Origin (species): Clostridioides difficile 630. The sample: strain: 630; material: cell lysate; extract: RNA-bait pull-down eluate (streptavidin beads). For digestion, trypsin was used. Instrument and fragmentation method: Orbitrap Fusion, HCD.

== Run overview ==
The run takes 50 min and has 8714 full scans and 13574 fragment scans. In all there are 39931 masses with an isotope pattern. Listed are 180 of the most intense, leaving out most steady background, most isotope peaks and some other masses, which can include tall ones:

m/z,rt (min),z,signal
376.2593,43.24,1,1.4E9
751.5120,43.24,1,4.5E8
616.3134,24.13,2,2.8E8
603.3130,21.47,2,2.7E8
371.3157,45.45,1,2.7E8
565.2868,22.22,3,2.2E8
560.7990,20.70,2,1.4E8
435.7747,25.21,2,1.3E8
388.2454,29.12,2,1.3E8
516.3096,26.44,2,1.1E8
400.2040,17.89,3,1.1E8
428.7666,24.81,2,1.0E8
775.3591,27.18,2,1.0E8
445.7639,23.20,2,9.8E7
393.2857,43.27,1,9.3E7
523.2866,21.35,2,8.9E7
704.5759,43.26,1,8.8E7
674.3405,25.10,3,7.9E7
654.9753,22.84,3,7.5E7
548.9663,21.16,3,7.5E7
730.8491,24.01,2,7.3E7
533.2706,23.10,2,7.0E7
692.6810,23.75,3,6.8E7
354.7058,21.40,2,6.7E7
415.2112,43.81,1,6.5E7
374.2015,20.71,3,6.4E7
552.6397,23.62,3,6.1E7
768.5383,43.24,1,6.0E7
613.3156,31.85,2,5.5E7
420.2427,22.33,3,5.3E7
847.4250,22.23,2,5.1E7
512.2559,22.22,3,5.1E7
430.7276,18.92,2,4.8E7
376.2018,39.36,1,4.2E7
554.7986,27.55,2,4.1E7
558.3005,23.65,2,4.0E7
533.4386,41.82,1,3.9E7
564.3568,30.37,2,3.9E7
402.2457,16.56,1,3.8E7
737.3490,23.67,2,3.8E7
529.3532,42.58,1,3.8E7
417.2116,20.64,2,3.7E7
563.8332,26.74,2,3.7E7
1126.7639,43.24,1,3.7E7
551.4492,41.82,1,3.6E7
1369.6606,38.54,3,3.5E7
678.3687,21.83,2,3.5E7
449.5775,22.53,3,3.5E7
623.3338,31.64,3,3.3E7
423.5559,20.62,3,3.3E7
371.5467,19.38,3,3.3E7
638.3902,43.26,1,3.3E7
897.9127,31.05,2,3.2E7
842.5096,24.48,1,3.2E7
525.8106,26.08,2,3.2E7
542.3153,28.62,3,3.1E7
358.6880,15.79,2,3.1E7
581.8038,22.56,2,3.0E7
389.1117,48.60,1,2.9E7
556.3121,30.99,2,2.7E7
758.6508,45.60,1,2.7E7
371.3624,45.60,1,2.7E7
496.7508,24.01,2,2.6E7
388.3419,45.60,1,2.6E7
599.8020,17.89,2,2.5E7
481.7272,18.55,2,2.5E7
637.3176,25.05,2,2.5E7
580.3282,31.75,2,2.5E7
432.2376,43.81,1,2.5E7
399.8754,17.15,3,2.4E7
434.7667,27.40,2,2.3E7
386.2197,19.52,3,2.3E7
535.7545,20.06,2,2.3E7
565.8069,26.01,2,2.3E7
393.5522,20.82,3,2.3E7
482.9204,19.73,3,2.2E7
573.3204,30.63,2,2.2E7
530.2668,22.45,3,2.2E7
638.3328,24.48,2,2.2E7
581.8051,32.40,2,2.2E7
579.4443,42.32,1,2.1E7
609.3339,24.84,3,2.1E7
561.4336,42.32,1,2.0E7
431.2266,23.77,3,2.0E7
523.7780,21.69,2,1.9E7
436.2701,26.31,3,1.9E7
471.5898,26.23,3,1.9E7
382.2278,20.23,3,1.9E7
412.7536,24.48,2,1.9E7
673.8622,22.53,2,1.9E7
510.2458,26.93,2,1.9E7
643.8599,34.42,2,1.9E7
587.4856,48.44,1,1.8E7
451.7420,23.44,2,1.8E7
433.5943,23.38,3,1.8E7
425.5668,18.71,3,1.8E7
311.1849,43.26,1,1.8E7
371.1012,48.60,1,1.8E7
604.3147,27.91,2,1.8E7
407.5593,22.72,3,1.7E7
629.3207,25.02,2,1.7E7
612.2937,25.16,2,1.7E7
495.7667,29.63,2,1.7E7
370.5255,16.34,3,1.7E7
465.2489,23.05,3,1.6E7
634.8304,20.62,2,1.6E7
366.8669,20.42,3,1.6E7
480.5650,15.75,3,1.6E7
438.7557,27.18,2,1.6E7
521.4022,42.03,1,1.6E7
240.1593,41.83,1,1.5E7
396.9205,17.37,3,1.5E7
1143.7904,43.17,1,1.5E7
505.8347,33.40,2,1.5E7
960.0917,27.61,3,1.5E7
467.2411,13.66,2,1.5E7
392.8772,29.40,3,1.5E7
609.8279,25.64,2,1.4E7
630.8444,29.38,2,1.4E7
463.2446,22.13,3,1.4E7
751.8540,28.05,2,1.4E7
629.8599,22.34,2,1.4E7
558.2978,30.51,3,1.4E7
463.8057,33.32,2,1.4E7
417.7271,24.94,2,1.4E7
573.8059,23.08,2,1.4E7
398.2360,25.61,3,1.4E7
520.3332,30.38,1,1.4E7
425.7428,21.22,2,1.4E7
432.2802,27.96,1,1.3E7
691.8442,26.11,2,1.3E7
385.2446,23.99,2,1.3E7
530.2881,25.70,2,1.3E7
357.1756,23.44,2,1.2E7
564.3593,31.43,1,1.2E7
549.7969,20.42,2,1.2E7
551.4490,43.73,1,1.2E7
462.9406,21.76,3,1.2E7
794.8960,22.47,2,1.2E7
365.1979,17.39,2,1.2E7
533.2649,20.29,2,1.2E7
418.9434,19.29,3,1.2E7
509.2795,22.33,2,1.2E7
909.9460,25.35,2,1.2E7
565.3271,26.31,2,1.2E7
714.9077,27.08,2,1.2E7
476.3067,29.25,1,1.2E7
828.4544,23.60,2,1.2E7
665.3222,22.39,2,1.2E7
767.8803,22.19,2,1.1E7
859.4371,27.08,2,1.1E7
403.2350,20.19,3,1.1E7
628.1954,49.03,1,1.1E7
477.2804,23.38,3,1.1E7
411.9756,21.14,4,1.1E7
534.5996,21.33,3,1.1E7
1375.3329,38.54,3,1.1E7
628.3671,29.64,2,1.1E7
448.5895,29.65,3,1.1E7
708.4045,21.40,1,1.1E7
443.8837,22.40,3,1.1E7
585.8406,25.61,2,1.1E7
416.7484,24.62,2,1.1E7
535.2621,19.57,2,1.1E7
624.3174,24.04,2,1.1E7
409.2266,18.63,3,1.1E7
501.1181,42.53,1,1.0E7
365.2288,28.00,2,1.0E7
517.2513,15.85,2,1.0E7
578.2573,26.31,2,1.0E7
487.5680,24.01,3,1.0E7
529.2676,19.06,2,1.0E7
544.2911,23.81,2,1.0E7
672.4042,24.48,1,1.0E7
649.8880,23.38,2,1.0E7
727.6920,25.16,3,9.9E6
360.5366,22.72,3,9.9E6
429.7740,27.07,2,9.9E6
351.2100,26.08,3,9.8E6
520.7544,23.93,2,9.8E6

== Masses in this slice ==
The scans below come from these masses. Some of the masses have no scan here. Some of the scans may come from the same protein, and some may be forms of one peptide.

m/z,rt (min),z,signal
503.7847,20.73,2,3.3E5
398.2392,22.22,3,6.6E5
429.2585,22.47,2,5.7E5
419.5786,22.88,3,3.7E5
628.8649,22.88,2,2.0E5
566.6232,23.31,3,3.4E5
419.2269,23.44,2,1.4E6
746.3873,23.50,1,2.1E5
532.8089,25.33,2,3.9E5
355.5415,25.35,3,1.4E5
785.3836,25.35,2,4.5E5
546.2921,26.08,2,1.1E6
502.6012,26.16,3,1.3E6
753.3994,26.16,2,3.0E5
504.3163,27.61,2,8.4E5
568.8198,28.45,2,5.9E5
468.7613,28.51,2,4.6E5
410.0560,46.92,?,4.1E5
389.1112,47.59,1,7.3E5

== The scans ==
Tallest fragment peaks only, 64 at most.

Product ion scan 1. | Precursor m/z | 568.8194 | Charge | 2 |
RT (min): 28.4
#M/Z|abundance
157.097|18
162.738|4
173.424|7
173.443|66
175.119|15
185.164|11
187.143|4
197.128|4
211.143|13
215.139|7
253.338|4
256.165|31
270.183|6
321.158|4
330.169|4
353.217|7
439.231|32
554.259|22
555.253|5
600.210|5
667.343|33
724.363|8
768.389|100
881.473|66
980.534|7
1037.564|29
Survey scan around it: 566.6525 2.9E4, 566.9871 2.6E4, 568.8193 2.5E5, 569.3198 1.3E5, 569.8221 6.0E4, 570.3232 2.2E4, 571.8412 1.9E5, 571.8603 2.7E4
Peak assignments:
m/z 157.097: b2
m/z 175.119: y1
m/z 187.143: internal-IT-CO
m/z 197.128: internal-IT-H2O
m/z 215.139: internal-IT
m/z 256.165: b3
m/z 270.183: internal-GVI
m/z 321.158: y2-NH3
m/z 439.231: y3
m/z 554.259: y4
m/z 667.343: y5
m/z 768.389: y6
m/z 881.473: y7
m/z 980.534: y8
m/z 1037.564: y9
Top hit: VGVITIDTYR
Certainty: 99%

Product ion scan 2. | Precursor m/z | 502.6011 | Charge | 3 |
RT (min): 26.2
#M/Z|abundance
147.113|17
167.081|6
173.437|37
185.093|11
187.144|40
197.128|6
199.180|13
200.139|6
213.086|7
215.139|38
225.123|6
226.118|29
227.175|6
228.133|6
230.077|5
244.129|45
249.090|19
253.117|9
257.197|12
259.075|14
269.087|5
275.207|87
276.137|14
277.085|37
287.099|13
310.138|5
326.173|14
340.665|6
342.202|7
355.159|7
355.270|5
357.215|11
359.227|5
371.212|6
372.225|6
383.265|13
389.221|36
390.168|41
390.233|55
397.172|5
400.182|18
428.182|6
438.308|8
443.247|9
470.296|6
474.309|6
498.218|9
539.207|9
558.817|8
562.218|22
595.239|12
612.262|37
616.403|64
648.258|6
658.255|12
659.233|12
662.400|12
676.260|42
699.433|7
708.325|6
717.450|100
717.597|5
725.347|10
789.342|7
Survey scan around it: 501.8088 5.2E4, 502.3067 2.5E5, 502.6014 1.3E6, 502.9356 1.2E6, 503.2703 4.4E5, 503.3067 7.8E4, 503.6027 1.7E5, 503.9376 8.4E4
Peak assignments:
m/z 147.113: y1
m/z 187.144: internal-IT-CO
m/z 197.128: internal-IT-H2O
m/z 199.180: internal-LI-CO
m/z 200.139: internal-NI-CO
m/z 213.086: b2-CH4SO
m/z 215.139: internal-IT
m/z 227.175: internal-LI
m/z 228.133: internal-NI
m/z 230.077: internal-DN
m/z 244.129: internal-DK
m/z 249.090: a2
m/z 257.197: y2-H2O
m/z 259.075: b2-H2O
m/z 275.207: y2
m/z 277.085: b2
m/z 287.099: internal-GDN
m/z 326.173: b3-CH4SO
m/z 342.202: internal-LID
m/z 357.215: internal-IDK
m/z 359.227: y6++
m/z 372.225: y3-H2O
m/z 390.168: b3
m/z 390.233: y3
m/z 400.182: internal-LGDN
m/z 443.247: internal-TLID
m/z 470.296: internal-LIDK
m/z 498.218: b5-CH4SO
m/z 558.817: y10++
m/z 562.218: b5
m/z 612.262: b6-CH4SO
m/z 616.403: y5
m/z 658.255: b6-H2O
m/z 659.233: b6-NH3
m/z 676.260: b6
m/z 699.433: y6-H2O
m/z 717.450: y6
m/z 725.347: b7-CH4SO
m/z 789.342: b7
Top hit: M[Oxidation]ELGDNITLIDKK
Certainty: 99%

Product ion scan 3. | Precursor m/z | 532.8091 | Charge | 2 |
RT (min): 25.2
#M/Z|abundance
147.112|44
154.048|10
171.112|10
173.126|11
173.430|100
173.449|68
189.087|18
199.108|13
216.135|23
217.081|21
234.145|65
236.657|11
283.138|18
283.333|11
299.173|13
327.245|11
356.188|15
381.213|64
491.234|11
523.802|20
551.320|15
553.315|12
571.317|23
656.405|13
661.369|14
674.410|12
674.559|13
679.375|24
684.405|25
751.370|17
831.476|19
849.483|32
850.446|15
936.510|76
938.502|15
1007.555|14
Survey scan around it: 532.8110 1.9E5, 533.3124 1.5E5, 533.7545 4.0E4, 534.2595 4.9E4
Peak assignments:
m/z 147.112: y1
m/z 171.112: internal-GI
m/z 199.108: b2-NH3
m/z 216.135: b2
m/z 234.145: y2
m/z 299.173: internal-GIQ
m/z 381.213: y3
m/z 523.802: parent-H2O++
m/z 551.320: y5
m/z 553.315: b6-H2O
m/z 571.317: b6
m/z 656.405: a7
m/z 661.369: y6-H2O
m/z 679.375: y6
m/z 684.405: b7
m/z 831.476: b8
m/z 849.483: y8
m/z 936.510: y9
Top hit: KSGIQGIFSK
Certainty: 99%

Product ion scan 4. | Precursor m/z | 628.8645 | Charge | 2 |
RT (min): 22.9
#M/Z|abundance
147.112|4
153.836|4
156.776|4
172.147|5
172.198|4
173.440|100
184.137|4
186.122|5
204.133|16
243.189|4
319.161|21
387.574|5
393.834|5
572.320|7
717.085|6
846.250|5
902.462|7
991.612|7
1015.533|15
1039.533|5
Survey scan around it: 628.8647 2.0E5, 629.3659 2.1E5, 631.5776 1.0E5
Peak assignments:
m/z 147.112: y1
m/z 186.122: y2-H2O
m/z 204.133: y2
m/z 319.161: y3
m/z 572.320: y10++
m/z 902.462: y8
m/z 1015.533: y9
Top hit: IKIENQVIN[Deamidated]GK
Certainty: 98%

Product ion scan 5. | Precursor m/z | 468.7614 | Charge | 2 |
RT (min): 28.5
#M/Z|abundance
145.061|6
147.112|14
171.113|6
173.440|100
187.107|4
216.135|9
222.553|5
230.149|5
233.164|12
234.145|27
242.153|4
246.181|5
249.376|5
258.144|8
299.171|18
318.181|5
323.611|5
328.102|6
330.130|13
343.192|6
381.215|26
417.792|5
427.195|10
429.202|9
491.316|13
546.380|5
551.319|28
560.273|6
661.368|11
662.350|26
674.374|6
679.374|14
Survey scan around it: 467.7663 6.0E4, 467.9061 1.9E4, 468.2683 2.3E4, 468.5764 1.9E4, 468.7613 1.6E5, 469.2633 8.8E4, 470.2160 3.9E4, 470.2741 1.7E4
Against scan 3, this peptide measures about 128.10 Da lighter. The peaks in common include that scan's y1, y2, y3, y5 and y6.
Peak assignments:
m/z 145.061: b2
m/z 147.112: y1
m/z 171.113: internal-GI
m/z 216.135: y2-H2O
m/z 230.149: a3
m/z 234.145: y2
m/z 258.144: b3
m/z 299.171: internal-GIQ
m/z 318.181: internal-GIF
m/z 381.215: y3
m/z 551.319: y5
m/z 661.368: y6-H2O
m/z 662.350: y6-NH3
m/z 679.374: y6
Top hit: SGIQGIFSK
Certainty: 99%

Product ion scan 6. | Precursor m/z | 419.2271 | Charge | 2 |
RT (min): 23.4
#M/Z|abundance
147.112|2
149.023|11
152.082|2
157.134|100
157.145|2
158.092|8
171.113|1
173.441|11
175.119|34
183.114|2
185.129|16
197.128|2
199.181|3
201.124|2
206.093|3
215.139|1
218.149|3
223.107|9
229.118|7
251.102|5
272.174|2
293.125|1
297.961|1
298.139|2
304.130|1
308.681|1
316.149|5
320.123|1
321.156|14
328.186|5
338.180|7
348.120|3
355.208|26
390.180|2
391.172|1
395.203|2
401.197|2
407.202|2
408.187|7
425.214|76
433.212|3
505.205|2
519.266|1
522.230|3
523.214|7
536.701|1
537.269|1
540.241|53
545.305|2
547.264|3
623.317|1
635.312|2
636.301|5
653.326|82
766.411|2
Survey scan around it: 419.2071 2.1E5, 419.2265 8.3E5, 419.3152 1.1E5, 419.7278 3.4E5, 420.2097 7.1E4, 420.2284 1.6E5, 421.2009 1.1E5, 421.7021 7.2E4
Peak assignments:
m/z 157.134: a2
m/z 158.092: y1-NH3
m/z 175.119: y1
m/z 185.129: b2
m/z 201.124: internal-ID-CO
m/z 223.107: internal-SY-CO
m/z 229.118: internal-ID
m/z 251.102: internal-SY
m/z 298.139: internal-IDS-H2O
m/z 316.149: internal-IDS
m/z 321.156: y2-NH3
m/z 338.180: y2
m/z 407.202: y3-H2O
m/z 408.187: y3-NH3
m/z 425.214: y3
m/z 522.230: y4-H2O
m/z 523.214: y4-NH3
m/z 540.241: y4
m/z 635.312: y5-H2O
m/z 636.301: y5-NH3
m/z 653.326: y5
m/z 766.411: y6
Top hit: AIIDSYR
Certainty: 99%

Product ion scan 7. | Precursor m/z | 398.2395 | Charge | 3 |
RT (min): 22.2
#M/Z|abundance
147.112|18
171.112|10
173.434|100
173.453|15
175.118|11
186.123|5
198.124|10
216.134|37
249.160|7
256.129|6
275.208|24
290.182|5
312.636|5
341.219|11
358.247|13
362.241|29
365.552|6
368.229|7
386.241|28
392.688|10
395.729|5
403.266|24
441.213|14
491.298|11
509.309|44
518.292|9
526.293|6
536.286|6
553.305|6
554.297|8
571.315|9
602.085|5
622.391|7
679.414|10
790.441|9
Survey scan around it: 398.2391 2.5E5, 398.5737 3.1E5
Against scan 3, this peptide measures about 128.09 Da heavier. The peaks in common include scan 3's b2, b6 and y1. Shifted by that mass: scan 3's y2 to 362.241 (y3 here), y3 to 509.309 (y4 here), y5 to 679.414 (y6 here).
Peak assignments:
m/z 147.112: y1
m/z 171.112: internal-GI
m/z 198.124: b2-H2O
m/z 216.134: b2
m/z 256.129: b3-NH3
m/z 275.208: y2
m/z 358.247: a4
m/z 362.241: y3
m/z 368.229: b4-H2O
m/z 386.241: b4
m/z 395.729: y7-NH3++
m/z 491.298: y4-H2O
m/z 509.309: y4
m/z 553.305: b6-H2O
m/z 554.297: b6-NH3
m/z 571.315: b6
m/z 622.391: y5
m/z 679.414: y6
m/z 790.441: y7-NH3
Top hit: KSGIQGIFSKK
Certainty: 99%

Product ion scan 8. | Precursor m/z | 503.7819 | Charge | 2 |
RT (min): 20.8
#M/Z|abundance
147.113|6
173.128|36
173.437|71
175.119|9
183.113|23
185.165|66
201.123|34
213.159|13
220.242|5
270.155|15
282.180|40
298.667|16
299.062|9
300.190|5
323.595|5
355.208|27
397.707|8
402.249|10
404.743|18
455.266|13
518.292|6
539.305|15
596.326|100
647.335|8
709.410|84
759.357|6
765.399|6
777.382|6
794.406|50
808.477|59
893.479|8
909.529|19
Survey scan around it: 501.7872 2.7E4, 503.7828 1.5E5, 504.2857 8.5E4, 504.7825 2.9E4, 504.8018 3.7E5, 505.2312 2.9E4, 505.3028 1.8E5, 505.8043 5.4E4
Peak assignments:
m/z 147.113: y1
m/z 185.165: a2
m/z 213.159: b2
m/z 397.707: y6++
m/z 518.292: y4
m/z 647.335: y5
m/z 777.382: y6-NH3
m/z 794.406: y6
m/z 893.479: y7
Top hit: LVFEENKK
Certainty: 90%

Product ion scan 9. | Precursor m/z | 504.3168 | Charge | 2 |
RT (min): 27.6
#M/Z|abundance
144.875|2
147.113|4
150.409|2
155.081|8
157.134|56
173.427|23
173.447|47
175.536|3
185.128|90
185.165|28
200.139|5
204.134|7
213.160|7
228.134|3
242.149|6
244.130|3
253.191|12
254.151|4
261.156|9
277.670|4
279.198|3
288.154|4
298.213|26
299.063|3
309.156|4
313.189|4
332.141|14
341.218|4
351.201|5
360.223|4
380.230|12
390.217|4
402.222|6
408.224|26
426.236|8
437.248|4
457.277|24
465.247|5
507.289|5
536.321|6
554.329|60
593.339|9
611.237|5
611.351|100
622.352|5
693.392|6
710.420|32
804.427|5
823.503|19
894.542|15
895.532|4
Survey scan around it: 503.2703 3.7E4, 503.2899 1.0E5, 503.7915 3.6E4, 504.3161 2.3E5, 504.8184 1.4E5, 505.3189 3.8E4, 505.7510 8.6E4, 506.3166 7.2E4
Peak assignments:
m/z 147.113: y1
m/z 155.081: internal-GP
m/z 157.134: a2
m/z 185.128: b2
m/z 185.165: internal-LV-CO
m/z 204.134: y2
m/z 213.160: internal-LV
m/z 254.151: internal-VGP
m/z 277.670: y6++
m/z 298.213: b3
m/z 309.156: internal-GPPG
m/z 341.218: internal-ALVG
m/z 351.201: internal-VGPP
m/z 360.223: y4
m/z 408.224: internal-PPGVG
m/z 457.277: y5
m/z 554.329: y6
m/z 611.351: y7
m/z 693.392: y8-NH3
m/z 710.420: y8
m/z 823.503: y9
m/z 894.542: y10
Top hit: IALVGPPGVGK
Certainty: 98%

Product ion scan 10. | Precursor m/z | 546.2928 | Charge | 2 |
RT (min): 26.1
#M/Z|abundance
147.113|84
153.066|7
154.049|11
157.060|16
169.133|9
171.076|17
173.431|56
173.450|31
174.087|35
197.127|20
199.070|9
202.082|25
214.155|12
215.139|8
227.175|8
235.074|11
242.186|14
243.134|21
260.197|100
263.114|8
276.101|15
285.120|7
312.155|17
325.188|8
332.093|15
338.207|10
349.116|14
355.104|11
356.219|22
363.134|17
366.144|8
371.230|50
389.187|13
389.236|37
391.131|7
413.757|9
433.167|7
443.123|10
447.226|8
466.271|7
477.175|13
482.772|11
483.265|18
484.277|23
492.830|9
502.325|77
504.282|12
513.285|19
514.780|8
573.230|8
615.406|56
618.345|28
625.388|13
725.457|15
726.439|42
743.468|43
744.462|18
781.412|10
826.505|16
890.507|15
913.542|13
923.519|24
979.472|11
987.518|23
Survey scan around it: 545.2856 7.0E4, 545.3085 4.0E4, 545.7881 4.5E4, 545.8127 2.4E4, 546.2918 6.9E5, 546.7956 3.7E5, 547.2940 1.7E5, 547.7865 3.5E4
Peak assignments:
m/z 147.113: y1
m/z 174.087: a2
m/z 202.082: b2
m/z 215.139: internal-LE-CO
m/z 227.175: internal-IL
m/z 235.074: internal-SM[Oxidation]
m/z 242.186: y2-H2O
m/z 243.134: internal-LE
m/z 260.197: y2
m/z 276.101: internal-M[Oxidation]Q
m/z 285.120: b3-CH4SO
m/z 332.093: b3-NH3
m/z 338.207: internal-ILE-H2O
m/z 349.116: b3
m/z 356.219: internal-ILE
m/z 363.134: internal-SM[Oxidation]Q
m/z 371.230: y3-H2O
m/z 389.187: internal-M[Oxidation]QI
m/z 389.236: y3
m/z 477.175: b4
m/z 484.277: internal-QILE
m/z 502.325: y4
m/z 573.230: b5-NH3
m/z 615.406: y5
m/z 725.457: y6-H2O
m/z 726.439: y6-NH3
m/z 743.468: y6
m/z 826.505: y7-CH4SO
m/z 890.507: y7
Top hit: NSM[Oxidation]QILEIK
Certainty: 99%

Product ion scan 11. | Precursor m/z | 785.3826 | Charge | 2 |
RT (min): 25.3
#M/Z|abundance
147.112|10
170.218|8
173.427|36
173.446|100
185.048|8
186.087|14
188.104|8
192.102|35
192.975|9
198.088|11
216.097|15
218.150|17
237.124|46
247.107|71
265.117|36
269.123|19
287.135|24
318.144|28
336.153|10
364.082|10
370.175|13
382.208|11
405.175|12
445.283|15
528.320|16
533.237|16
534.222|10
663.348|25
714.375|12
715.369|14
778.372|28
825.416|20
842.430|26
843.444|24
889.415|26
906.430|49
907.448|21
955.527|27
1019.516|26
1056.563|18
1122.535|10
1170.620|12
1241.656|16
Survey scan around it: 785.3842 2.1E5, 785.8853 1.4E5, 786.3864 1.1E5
Peak assignments:
m/z 147.112: y1
m/z 186.087: internal-AN
m/z 188.104: internal-NT-CO
m/z 198.088: internal-NT-H2O
m/z 216.097: internal-NT
m/z 218.150: y2
m/z 237.124: a2
m/z 247.107: b2-H2O
m/z 265.117: b2
m/z 269.123: internal-TAN-H2O
m/z 287.135: internal-TAN
m/z 318.144: b3-H2O
m/z 336.153: b3
m/z 445.283: y4
m/z 533.237: b5-H2O
m/z 534.222: b5-NH3
m/z 663.348: y6
m/z 714.375: y7-CH4SO
m/z 778.372: y7
m/z 842.430: y8-CH4SO
m/z 889.415: b8-H2O
m/z 906.430: y8
m/z 1019.516: y9
m/z 1056.563: y10-CH4SO
Top hit: YTANTIQDAM[Oxidation]NLAK
Certainty: 99%

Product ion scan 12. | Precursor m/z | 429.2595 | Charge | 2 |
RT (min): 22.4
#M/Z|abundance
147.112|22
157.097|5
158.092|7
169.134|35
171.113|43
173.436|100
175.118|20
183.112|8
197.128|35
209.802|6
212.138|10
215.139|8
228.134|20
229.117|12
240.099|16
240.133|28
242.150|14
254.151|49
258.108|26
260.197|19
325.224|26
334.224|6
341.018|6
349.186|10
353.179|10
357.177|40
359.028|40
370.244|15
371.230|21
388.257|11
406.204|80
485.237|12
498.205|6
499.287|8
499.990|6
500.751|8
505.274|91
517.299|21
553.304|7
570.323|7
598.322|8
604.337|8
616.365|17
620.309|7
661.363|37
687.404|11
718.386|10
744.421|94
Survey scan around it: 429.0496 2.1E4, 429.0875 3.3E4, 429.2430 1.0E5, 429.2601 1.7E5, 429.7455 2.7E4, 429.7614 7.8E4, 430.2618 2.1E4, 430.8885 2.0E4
Peak assignments:
m/z 147.112: y1
m/z 171.113: b2
m/z 228.134: internal-GAV
m/z 242.150: b3
m/z 260.197: y2
m/z 357.177: internal-VEQ
m/z 370.244: y3-H2O
m/z 371.230: y3-NH3
m/z 388.257: y3
m/z 499.287: y4-H2O
m/z 517.299: y4
m/z 570.323: a6
m/z 598.322: b6
m/z 616.365: y5
m/z 687.404: y6
m/z 744.421: y7
Top hit: IGAVEQLK
Certainty: 99%

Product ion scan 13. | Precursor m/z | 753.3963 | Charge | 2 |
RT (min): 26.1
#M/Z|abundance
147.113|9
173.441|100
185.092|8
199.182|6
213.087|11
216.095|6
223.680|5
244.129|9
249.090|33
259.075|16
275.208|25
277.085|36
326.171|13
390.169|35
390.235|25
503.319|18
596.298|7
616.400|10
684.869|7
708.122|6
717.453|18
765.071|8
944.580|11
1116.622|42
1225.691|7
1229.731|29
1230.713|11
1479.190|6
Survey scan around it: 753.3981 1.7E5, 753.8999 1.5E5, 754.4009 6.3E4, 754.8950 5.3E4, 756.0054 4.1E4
Same neutral mass as scan 2, at another charge and at about the same time. Recurring here: scan 2's b2, b3, y1, y2, y3, y5 and y6.
Peak assignments:
m/z 147.113: y1
m/z 213.087: b2-CH4SO
m/z 244.129: internal-DK
m/z 249.090: a2
m/z 259.075: b2-H2O
m/z 275.208: y2
m/z 277.085: b2
m/z 326.171: b3-CH4SO
m/z 390.169: b3
m/z 390.235: y3
m/z 503.319: y4
m/z 616.400: y5
m/z 717.453: y6
m/z 944.580: y8
m/z 1116.622: y10
Top hit: M[Oxidation]ELGDNITLIDKK
Certainty: 99%

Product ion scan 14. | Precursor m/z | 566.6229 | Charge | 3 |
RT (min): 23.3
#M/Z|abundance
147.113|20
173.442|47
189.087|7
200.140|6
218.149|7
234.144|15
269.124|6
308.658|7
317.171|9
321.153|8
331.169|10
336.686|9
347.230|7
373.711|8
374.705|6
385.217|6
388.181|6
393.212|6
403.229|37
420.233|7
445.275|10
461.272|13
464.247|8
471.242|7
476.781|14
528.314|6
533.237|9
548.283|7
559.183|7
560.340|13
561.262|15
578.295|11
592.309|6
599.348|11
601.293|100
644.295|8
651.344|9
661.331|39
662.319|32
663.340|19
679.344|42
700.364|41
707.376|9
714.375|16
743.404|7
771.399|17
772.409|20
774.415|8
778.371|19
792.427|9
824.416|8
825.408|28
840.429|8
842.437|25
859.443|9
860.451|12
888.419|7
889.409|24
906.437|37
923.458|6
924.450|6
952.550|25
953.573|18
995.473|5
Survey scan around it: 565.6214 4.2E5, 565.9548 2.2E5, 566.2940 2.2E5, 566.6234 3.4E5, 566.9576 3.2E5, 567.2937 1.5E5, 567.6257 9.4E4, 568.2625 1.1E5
Against scan 11, the neutral mass is about 128.10 Da heavier. Recurring here: that scan's y1, y2, y4, y6, y7 and y8. Moved by the same mass: that scan's b2 to 393.212 (b3 here), b3 to 464.247 (b4 here).
Peak assignments:
m/z 147.113: y1
m/z 200.140: y2-H2O
m/z 218.149: y2
m/z 331.169: b6-H2O++
m/z 388.181: internal-TANT
m/z 393.212: b3
m/z 445.275: y4
m/z 464.247: b4
m/z 528.314: y5-CH4SO
m/z 561.262: b5-NH3
m/z 578.295: b5
m/z 592.309: y5
m/z 599.348: y6-CH4SO
m/z 651.344: a6
m/z 661.331: b6-H2O
m/z 662.319: b6-NH3
m/z 663.340: y6
m/z 679.344: b6
m/z 714.375: y7-CH4SO
m/z 774.415: b7-H2O
m/z 778.371: y7
m/z 792.427: b7
m/z 842.437: y8-CH4SO
m/z 888.419: y8-H2O
m/z 889.409: y8-NH3
m/z 906.437: y8
Top hit: KYTANTIQDAM[Oxidation]NLAK
Certainty: 99%
Likely interfering peptide: IRDTDVASEM[Oxidation]VNLSK (3+), giving y2 234.144, y3 347.230, b3 385.217, y4 461.272, y5 560.340, b5 601.293, b6 700.364, y6 707.376, b7 771.399

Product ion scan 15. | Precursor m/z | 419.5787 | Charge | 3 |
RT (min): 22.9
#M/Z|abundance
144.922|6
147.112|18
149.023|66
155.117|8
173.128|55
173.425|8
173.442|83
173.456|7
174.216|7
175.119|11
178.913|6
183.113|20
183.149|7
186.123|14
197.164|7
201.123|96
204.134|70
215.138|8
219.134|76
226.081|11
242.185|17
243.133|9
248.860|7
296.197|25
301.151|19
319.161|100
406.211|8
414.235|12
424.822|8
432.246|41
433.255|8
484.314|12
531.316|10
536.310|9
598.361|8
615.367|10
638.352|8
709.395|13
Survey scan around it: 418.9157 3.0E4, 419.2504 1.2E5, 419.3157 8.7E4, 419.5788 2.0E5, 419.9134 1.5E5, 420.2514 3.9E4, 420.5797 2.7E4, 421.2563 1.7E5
Same neutral mass as scan 4, in a different charge state and at about the same time. Recurring here: that scan's y1, y2 and y3.
Peak assignments:
m/z 147.112: y1
m/z 186.123: y2-H2O
m/z 204.134: y2
m/z 242.185: b2
m/z 301.151: y3-H2O
m/z 319.161: y3
m/z 414.235: y4-H2O
m/z 432.246: y4
m/z 484.314: b4
m/z 531.316: y5
m/z 598.361: b5
m/z 709.395: b6-NH3
Top hit: IKIENQVIN[Deamidated]GK
Certainty: 99%

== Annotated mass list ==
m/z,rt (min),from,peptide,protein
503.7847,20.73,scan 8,LVFEENKK,flhF
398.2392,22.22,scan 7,KSGIQGIFSKK,flhF
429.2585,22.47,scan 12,IGAVEQLK,flhF
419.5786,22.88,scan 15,IKIENQVIN[Deamidated]GK,flhF
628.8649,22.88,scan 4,IKIENQVIN[Deamidated]GK,flhF
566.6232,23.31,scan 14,KYTANTIQDAM[Oxidation]NLAK,flhF
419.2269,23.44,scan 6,AIIDSYR,flhF
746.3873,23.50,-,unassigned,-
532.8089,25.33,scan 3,KSGIQGIFSK,flhF
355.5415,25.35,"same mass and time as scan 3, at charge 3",KSGIQGIFSK,flhF
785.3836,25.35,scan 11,YTANTIQDAM[Oxidation]NLAK,flhF
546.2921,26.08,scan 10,NSM[Oxidation]QILEIK,flhF
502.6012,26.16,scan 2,M[Oxidation]ELGDNITLIDKK,flhF
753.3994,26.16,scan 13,M[Oxidation]ELGDNITLIDKK,flhF
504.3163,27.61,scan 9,IALVGPPGVGK,flhF
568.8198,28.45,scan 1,VGVITIDTYR,flhF
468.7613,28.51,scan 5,SGIQGIFSK,flhF
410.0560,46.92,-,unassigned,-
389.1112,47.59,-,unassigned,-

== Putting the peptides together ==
- Scans 1, 2, 3, 4, 5, 6, 7, 8, 9, 10, 11, 12, 13, 14 and 15: 13 peptides of Flagellar biosynthesis protein FlhF (flhF, Q18D08). These scans cover residues 5-32, 36-46, 135-156, 167-192, 235-243 and 269-275 of its 338 residues.